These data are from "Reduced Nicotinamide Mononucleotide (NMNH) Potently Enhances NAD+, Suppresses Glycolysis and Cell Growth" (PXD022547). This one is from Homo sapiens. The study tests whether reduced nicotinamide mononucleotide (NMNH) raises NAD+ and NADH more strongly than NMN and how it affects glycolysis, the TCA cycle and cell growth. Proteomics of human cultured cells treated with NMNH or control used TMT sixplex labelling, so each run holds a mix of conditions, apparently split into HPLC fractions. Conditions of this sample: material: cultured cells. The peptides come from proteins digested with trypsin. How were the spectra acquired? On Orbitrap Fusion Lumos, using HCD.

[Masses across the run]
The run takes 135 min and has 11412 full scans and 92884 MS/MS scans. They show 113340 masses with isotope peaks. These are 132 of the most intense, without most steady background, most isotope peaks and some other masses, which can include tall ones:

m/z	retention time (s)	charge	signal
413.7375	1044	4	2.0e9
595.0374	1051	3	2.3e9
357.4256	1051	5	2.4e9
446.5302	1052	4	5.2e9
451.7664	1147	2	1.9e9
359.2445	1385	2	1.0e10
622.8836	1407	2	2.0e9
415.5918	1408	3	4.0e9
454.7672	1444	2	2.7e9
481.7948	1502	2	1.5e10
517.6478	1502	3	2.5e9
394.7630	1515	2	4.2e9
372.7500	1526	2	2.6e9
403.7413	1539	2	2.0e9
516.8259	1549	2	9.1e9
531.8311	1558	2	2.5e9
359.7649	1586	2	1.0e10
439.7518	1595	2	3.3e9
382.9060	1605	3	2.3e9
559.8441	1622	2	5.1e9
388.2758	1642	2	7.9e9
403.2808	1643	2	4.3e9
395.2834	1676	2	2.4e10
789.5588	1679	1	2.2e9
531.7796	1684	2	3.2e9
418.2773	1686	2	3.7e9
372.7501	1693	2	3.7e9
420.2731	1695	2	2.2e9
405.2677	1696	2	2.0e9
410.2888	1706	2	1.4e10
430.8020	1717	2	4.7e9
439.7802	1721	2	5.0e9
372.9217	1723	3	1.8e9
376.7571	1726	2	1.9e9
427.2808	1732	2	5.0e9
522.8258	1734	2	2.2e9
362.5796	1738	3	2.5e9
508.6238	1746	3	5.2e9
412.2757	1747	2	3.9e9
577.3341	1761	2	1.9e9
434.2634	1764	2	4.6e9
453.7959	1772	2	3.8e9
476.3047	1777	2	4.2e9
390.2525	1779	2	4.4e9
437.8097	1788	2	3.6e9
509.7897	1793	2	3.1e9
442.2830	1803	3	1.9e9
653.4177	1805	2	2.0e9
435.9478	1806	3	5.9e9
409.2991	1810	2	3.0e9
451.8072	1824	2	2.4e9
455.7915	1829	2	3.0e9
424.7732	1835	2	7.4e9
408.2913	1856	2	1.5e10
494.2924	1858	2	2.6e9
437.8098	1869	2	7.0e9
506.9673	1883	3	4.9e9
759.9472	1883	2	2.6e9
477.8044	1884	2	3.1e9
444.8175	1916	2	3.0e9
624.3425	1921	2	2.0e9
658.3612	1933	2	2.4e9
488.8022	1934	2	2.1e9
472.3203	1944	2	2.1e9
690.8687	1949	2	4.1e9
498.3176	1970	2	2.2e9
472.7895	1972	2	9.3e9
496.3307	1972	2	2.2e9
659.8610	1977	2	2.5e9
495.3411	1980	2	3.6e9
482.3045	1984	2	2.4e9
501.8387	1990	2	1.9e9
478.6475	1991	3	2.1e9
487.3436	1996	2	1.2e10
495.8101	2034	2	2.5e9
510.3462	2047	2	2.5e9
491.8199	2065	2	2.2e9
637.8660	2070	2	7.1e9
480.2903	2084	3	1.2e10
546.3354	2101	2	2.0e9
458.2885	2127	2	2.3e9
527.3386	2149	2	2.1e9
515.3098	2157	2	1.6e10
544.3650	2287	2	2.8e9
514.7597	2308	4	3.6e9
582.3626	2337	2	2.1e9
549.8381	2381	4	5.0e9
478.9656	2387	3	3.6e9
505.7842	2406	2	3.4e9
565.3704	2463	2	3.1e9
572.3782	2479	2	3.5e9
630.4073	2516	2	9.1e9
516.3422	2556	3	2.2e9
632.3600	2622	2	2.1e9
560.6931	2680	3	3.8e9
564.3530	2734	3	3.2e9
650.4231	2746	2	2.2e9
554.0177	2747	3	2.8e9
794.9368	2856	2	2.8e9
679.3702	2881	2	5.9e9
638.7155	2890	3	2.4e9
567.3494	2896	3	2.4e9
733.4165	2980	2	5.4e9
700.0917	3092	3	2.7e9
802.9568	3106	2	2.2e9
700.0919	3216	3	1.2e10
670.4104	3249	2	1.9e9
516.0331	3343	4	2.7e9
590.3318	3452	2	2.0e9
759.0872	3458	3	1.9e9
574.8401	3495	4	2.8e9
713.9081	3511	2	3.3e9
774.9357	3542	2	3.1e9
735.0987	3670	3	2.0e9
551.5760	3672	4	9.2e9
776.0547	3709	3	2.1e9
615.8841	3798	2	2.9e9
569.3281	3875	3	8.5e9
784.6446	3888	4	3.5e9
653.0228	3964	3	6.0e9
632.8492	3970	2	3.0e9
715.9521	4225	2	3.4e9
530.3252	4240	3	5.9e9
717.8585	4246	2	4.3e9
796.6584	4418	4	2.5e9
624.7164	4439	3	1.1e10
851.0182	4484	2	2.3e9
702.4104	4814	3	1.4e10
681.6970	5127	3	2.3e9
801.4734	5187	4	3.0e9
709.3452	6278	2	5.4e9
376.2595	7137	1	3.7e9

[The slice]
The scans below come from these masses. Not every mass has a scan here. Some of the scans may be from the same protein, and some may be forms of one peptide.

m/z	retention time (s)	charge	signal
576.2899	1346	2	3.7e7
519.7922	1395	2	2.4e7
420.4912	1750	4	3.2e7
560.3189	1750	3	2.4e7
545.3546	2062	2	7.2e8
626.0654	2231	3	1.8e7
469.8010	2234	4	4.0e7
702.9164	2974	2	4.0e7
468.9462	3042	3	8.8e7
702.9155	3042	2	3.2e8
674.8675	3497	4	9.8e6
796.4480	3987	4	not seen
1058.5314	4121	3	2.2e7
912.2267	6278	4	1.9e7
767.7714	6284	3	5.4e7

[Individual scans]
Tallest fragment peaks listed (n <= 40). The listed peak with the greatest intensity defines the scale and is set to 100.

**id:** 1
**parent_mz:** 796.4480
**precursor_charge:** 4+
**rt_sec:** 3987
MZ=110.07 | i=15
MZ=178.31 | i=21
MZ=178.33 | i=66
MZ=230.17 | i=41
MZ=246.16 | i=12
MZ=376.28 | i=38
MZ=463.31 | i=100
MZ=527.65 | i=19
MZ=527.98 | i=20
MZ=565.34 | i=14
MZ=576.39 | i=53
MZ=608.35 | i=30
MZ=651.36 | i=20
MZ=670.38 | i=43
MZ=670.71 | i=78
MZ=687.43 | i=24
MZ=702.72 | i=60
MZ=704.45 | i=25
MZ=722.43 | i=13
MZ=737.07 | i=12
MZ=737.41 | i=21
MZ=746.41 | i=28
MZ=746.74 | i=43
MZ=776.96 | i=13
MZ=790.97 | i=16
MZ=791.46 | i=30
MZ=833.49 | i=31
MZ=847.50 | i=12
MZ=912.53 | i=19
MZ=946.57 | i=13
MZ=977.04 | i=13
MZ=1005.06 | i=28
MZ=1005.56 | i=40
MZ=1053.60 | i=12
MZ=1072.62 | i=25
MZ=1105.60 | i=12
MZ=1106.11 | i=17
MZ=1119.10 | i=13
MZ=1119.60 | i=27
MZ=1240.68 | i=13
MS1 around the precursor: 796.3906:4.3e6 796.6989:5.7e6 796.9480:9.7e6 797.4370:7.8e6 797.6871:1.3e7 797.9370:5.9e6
Sequence: [+229.1629]-TRLEEK[+229.1629]VEHLEEGPMIEQLSK[+229.1629] - secure, 99%
Fragment annotation:
y2: 463.31
b13+++ M+1: 670.71
b14+++: 702.72
y3: 576.39
b15+++ M+1: 746.74
b13+++: 670.38
tag ion: 230.17
b13++ M+1: 1005.56
y1: 376.28
y5: 833.49
b9++ M+1: 791.46
b11+++: 608.35
b13++: 1005.06
b15+++: 746.41
b15++ M+1: 1119.60
y4: 704.45
y4-NH3: 687.43
b12+++: 651.36
b9+++ M+1: 527.98
b9+++: 527.65
b9++: 790.97
immonium H: 110.07
b10+++: 565.34
b15++: 1119.10
y6: 946.57
b8++: 722.43
b14++: 1053.60
b10++: 847.50

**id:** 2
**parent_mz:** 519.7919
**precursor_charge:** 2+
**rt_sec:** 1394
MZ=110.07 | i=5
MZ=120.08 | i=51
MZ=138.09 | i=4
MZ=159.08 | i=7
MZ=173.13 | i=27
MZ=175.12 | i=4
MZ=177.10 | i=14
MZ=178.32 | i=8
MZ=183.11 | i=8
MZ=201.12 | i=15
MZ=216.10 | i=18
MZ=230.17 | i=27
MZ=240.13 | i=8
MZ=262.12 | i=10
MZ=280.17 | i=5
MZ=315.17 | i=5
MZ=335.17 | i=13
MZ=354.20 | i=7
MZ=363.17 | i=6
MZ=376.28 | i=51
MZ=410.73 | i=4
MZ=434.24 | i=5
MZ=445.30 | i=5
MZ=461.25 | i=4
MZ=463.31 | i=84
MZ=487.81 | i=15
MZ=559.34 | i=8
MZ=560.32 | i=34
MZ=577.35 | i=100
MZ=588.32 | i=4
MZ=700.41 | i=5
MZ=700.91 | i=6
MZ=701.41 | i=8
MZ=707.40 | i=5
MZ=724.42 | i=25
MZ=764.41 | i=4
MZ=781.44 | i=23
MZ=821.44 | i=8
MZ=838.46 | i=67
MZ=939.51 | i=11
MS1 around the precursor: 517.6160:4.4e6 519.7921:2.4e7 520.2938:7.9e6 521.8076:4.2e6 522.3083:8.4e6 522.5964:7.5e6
Sequence: VTGGFNSK[+229.1629] - secure, 99%
Fragment annotation:
y3: 577.35
y2: 463.31
y6: 838.46
y1: 376.28
immonium F: 120.08
y3-NH3: 560.32
tag ion: 230.17
a2: 173.13
y4: 724.42
y5: 781.44
internal-TGG: 216.10
b2: 201.12
y7: 939.51
internal-FN: 262.12
y6-NH3: 821.44
b2-H2O: 183.11
b3-H2O: 240.13
y3-H2O: 559.34
internal-TG: 159.08
y4-NH3++: 354.20
internal-TGGF: 363.17
y4-NH3: 707.40
b4: 315.17
y2-H2O: 445.30
y6-H2O++: 410.73
y7-H2O++: 461.25
y5-NH3: 764.41

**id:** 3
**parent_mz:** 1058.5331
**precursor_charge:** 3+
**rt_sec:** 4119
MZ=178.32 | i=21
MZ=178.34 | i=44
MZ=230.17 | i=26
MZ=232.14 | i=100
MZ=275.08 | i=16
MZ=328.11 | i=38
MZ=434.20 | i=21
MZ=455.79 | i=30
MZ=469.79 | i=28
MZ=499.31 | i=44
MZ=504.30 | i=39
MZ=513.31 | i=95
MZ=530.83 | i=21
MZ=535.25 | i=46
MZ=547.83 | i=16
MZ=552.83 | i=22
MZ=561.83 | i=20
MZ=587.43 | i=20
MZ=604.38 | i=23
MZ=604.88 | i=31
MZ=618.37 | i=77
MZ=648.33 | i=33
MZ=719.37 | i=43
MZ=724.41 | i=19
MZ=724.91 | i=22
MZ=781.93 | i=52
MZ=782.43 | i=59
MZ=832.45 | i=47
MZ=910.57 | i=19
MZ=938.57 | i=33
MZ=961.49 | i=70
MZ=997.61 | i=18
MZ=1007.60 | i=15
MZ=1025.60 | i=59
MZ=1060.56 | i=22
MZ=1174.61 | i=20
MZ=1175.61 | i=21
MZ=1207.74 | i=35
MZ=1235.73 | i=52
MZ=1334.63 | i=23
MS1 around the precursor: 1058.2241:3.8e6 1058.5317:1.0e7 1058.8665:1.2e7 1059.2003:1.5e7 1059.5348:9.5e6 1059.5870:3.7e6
Sequence: [+229.1629]-K[+229.1629]STYSPLPDDYNC[+57.0215]NVELALTSDGR - secure, 99%
Fragment annotation:
y2: 232.14
b5++: 513.31
b7++: 618.37
y9: 961.49
b5: 1025.60
b10++ M+1: 782.43
b7: 1235.73
b10++: 781.93
y8: 832.45
y5: 535.25
y7: 719.37
b5-H2O++: 504.30
internal-PDD: 328.11
a7: 1207.74
b4: 938.57
y6: 648.33
b4++: 469.79
tag ion: 230.17
y12: 1334.63
y10: 1060.56
b9++ M+1: 724.91
b6-H2O++: 552.83
y11 M+1: 1175.61
y4: 434.20
b1: 587.43
b6++: 561.83
y11: 1174.61
b9++: 724.41
a4: 910.57
a5: 997.61
internal-NC[+57.0215]: 275.08
b5-H2O: 1007.60

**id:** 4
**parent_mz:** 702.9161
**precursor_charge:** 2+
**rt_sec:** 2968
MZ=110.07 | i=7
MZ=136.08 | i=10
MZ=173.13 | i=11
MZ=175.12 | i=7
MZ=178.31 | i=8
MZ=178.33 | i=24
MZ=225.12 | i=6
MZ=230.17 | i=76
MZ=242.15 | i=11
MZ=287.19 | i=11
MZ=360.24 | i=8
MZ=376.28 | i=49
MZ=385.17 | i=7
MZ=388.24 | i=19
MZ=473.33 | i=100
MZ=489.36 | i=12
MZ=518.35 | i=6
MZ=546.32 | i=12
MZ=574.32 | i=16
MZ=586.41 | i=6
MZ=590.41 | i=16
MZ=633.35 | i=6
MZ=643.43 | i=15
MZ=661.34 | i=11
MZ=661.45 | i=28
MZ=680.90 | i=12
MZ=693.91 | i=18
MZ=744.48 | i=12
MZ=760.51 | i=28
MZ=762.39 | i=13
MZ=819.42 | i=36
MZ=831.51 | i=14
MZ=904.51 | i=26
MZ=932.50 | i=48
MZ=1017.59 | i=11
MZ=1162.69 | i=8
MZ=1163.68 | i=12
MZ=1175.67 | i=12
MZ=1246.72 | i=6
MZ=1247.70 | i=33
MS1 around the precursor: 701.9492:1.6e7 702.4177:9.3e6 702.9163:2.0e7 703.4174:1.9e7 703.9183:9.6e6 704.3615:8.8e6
Sequence: [+229.1629]-GTWSTGLPK[+229.1629] - secure, 99%
Fragment annotation:
y2: 473.33
tag ion: 230.17
y1: 376.28
b7: 932.50
b6: 819.42
a7: 904.51
b2: 388.24
p-H2O++: 693.91
b3: 574.32
y4: 643.43
y6: 831.51
b5: 762.39
a3: 546.32
y5: 744.48
y7: 1017.59
b1: 287.19
b4: 661.34
a2: 360.24
y3: 586.41

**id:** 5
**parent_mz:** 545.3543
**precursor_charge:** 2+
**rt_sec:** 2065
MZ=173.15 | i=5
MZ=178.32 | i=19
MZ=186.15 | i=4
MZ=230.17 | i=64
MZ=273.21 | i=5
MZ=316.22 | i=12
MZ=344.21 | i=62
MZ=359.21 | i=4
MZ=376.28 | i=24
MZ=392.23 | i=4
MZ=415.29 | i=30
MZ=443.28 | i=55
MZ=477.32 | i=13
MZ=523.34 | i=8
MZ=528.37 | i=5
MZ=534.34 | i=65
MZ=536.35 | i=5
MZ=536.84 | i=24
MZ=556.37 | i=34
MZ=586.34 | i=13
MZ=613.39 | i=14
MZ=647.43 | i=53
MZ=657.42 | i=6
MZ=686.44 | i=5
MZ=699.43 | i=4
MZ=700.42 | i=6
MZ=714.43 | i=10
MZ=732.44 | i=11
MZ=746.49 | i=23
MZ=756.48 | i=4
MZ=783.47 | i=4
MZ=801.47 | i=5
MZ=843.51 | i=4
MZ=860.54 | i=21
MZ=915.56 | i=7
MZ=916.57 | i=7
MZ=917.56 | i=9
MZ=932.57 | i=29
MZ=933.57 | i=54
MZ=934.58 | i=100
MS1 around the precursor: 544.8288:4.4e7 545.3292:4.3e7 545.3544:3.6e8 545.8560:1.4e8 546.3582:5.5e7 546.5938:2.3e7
Sequence: [+229.1629]-AAALGTK[+229.1629] - probable, 95%
Fragment annotation:
y3: 534.34
tag ion: 230.17
b3: 443.28
y4: 647.43
b4: 556.37
a3: 415.29
p-NH3++: 536.84
y1: 376.28
b5: 613.39
y2: 477.32
b6: 714.43
p-H2O++: 536.35
a4: 528.37
a6: 686.44
a1: 273.21

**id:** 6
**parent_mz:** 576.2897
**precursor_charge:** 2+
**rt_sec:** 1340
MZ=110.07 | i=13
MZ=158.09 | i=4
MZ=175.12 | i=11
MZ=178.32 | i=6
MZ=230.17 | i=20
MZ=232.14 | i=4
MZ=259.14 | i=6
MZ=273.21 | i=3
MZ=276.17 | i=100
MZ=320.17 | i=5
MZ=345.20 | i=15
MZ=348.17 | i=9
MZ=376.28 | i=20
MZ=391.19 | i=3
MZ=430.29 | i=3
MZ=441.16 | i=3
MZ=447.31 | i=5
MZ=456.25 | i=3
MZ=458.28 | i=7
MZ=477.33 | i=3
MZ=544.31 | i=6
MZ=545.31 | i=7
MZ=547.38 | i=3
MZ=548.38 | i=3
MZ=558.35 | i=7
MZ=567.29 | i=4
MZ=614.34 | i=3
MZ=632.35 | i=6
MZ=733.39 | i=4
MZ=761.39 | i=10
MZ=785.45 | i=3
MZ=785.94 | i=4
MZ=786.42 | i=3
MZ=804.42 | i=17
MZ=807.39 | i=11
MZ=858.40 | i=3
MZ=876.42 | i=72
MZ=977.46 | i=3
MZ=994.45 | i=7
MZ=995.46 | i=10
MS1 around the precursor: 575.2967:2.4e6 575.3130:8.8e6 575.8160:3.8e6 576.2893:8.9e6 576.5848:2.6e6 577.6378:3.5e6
Sequence: [+229.1629]-DLSSEDTR - secure, 99%
Fragment annotation:
y2: 276.17
b6: 876.42
tag ion: 230.17
b1: 345.20
y1: 175.12
y7: 807.39
b5: 761.39
b3: 545.31
b2: 458.28
y2-NH3: 259.14
b4: 632.35
y1-NH3: 158.09
a5: 733.39
p-H2O++: 567.29
b7: 977.46
y3: 391.19
b6-H2O: 858.40
a2: 430.29
b4-H2O: 614.34

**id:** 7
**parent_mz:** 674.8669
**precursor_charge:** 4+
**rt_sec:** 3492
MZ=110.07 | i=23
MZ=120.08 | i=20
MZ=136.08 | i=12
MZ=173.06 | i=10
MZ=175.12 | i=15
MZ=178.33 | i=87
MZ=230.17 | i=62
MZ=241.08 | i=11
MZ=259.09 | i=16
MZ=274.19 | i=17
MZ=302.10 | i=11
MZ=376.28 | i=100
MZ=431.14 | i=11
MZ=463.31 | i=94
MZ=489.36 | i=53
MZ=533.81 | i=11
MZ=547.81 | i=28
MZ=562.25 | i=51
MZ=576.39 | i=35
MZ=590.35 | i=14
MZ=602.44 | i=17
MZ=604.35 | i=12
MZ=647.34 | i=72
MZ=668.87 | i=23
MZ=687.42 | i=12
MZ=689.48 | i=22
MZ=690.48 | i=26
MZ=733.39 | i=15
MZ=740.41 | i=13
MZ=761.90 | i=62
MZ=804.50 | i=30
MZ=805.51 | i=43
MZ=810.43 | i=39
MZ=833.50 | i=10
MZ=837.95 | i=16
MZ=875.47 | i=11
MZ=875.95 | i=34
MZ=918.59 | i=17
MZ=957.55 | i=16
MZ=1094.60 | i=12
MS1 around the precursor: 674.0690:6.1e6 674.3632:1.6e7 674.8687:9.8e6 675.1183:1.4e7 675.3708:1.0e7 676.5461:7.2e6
Against scan 1, this peptide measures about 486.32 Da lighter. Shared peaks include scan 1's y1, y2, y3 and y5. Shifted by that mass, divided by the ion's charge: that scan's b9++ to 547.81 (b7++ here), b13++ to 761.90 (b11++ here), b14++ to 810.43 (b12++ here), b15++ to 875.95 (b13++ here).
Sequence: LEEK[+229.1629]VEHLEEGPMIEQLSK[+229.1629] - secure, 99%
Fragment annotation:
y1: 376.28
y2: 463.31
b11++: 761.90
tag ion: 230.17
b12++: 810.43
y3: 576.39
b13++: 875.95
b7++: 547.81
b9++: 668.87
immonium H: 110.07
b6: 957.55
internal-EE: 259.09
b10++: 733.39
b8++: 604.35
y4-NH3: 687.42
b7: 1094.60
internal-EE-H2O: 241.08
y5: 833.50

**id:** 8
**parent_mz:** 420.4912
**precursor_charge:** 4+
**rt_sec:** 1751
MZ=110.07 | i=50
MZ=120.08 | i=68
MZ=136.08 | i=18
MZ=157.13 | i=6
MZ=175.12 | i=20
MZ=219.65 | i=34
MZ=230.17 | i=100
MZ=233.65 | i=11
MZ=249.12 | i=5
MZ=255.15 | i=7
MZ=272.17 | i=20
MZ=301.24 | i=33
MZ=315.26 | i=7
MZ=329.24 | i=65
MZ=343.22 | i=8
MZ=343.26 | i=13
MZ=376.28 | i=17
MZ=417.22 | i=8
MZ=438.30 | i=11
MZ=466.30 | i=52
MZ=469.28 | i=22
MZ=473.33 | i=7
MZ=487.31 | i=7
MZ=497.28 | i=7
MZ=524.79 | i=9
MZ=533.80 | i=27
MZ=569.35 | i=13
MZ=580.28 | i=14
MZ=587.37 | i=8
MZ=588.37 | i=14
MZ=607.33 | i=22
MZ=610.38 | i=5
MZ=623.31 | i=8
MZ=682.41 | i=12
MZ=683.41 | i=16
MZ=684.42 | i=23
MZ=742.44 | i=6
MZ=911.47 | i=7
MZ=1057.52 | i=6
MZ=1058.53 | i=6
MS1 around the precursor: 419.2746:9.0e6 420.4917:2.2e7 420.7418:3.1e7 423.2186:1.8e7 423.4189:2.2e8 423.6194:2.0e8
Sequence: [+229.1629]-VHFEK[+229.1629]YNQR - secure, 99%
Fragment annotation:
tag ion: 230.17
immonium F: 120.08
b1: 329.24
b2: 466.30
immonium H: 110.07
a1: 301.24
y6++: 533.80
y7++: 607.33
y5++: 469.28
y1: 175.12
immonium Y: 136.08
y4: 580.28
b2++: 233.65
a2: 438.30
y6-H2O++: 524.79
y3: 417.22
internal-EK[+229.1629]: 487.31

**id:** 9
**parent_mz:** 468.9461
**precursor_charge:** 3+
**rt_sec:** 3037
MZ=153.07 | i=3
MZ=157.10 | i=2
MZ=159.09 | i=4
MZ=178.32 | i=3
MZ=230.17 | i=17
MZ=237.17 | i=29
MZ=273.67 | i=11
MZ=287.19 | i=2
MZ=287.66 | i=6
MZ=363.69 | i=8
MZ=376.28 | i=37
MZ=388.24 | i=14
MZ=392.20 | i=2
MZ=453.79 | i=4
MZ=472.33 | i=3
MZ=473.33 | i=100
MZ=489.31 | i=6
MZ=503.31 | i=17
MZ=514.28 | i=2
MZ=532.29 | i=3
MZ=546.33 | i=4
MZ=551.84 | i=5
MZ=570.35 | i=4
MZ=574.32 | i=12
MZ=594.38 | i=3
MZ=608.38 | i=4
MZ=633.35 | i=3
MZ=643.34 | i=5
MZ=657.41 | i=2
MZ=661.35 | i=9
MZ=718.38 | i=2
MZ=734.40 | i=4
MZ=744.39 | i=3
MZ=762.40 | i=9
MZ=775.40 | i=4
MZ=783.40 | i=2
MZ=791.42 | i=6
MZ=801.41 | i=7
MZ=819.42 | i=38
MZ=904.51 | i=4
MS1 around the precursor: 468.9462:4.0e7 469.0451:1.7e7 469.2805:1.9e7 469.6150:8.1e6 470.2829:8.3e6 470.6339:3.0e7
The same neutral mass as scan 4, in a different charge state. Shared peaks include that scan's b1, b2, b3, b4, b5, b6, y1 and y2.
Sequence: [+229.1629]-GTWSTGLPK[+229.1629] - secure, 99%
Fragment annotation:
y2: 473.33
b6: 819.42
y1: 376.28
y2++: 237.17
tag ion: 230.17
b2: 388.24
b3: 574.32
b5: 762.40
b4: 661.35
b6-H2O: 801.41
a6: 791.42
b4-H2O: 643.34
a3: 546.33
immonium W: 159.09
a5: 734.40
b5-H2O: 744.39
a4: 633.35
b1: 287.19

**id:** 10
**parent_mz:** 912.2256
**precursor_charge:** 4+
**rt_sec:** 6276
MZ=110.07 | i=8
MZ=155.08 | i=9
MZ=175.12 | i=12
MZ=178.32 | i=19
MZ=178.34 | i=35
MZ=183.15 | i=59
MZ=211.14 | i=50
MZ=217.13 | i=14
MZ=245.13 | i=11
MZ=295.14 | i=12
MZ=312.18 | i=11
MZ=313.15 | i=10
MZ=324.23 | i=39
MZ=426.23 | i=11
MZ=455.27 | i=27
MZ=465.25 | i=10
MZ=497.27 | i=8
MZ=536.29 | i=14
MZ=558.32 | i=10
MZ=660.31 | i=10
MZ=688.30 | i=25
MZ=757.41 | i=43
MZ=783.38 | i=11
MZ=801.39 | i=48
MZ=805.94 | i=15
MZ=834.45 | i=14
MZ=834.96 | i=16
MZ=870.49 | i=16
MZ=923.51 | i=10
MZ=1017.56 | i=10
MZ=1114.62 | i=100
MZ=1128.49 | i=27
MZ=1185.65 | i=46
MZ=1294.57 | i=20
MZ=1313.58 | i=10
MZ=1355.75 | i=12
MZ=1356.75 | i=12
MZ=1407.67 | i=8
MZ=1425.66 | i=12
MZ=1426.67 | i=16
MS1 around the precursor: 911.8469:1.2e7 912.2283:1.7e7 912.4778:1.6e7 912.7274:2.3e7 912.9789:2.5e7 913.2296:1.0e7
Sequence: TTNSFHLPDDPSIPIIMVGPGTGIAPFIGFLQHR - probable, 90%
Fragment annotation:
y9: 1114.62
internal-LP-CO: 183.15
internal-LP: 211.14
b7: 801.39
y10: 1185.65
y6: 757.41
internal-IPI: 324.23
b10: 1128.49
internal-PIIM: 455.27
b6: 688.30
b12-H2O: 1294.57
y16++ M+1: 834.96
b13 M+1: 1426.67
y7: 870.49
y15++: 805.94
internal-IM-CO: 217.13
y16++: 834.45
y12 M+1: 1356.75
b13: 1425.66
y12: 1355.75
y1: 175.12
internal-IM: 245.13
b7-H2O: 783.38
y2: 312.18
internal-PGTGI: 426.23
internal-FIGF: 465.25
internal-GPGT: 313.15
y8: 1017.56
a6: 660.31
internal-GP: 155.08
internal-PGTGIA: 497.27
immonium H: 110.07

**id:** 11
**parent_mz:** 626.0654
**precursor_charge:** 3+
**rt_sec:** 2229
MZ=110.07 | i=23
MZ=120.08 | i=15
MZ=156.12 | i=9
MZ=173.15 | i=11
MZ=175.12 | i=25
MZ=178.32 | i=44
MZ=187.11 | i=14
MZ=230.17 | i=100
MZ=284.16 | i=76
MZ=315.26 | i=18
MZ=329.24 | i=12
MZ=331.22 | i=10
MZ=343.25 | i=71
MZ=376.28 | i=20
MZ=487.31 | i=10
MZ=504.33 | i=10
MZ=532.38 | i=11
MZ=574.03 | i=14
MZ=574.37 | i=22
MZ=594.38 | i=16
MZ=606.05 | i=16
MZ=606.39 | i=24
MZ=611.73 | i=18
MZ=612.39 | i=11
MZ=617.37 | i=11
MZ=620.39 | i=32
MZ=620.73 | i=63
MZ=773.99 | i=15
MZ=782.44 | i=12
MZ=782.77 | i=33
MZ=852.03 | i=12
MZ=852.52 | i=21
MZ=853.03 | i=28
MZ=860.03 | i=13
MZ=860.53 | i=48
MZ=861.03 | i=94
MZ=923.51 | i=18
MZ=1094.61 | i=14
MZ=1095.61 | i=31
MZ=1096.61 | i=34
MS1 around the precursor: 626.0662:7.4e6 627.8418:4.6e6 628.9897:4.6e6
Sequence: [+229.1629]-TLATLK[+229.1629]EEK[+229.1629]R - probable, 90%
Fragment annotation:
tag ion: 230.17
p-NH3+++ M+1: 620.73
p-NH3+++: 620.39
y1: 175.12
y5++: 574.37
y2: 532.38
b1: 331.22

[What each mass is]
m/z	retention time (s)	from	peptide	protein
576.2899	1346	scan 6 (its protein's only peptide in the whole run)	[+229.1629]-DLSSEDTR	ATF1 (rests on one peptide)
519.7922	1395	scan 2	VTGGFNSK[+229.1629]	PUS1
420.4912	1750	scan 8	[+229.1629]-VHFEK[+229.1629]YNQR	PUS1
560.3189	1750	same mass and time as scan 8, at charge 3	[+229.1629]-VHFEK[+229.1629]YNQR	PUS1
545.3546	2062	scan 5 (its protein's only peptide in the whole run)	[+229.1629]-AAALGTK[+229.1629]	RFC1 (rests on one peptide)
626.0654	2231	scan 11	[+229.1629]-TLATLK[+229.1629]EEK[+229.1629]R	MTRR
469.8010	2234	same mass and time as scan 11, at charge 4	[+229.1629]-TLATLK[+229.1629]EEK[+229.1629]R	MTRR
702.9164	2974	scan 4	[+229.1629]-GTWSTGLPK[+229.1629]	PQBP1
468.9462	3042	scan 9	[+229.1629]-GTWSTGLPK[+229.1629]	PQBP1
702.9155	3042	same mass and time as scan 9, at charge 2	[+229.1629]-GTWSTGLPK[+229.1629]	PQBP1
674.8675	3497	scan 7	LEEK[+229.1629]VEHLEEGPMIEQLSK[+229.1629]	MRPL42
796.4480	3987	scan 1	[+229.1629]-TRLEEK[+229.1629]VEHLEEGPMIEQLSK[+229.1629]	MRPL42
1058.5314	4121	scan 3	[+229.1629]-K[+229.1629]STYSPLPDDYNC[+57.0215]NVELALTSDGR	MRPL42
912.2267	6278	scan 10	TTNSFHLPDDPSIPIIMVGPGTGIAPFIGFLQHR	MTRR
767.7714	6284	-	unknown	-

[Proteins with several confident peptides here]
- Scans 1, 3 and 7: 3 peptides of Large ribosomal subunit protein mL42 (MRPL42, Q9Y6G3). These scans cover residues 33-56 and 94-114 of its 142 residues.
- Scans 2 and 8: 2 peptides of Pseudouridylate synthase 1 homolog (PUS1, Q9Y606). These scans cover residues 186-193 and 338-346 of its 427 residues.
- Scans 10 and 11: 2 peptides of Methionine synthase reductase (MTRR, Q9UBK8). These scans cover residues 526-559 and 682-691 of its 698 residues.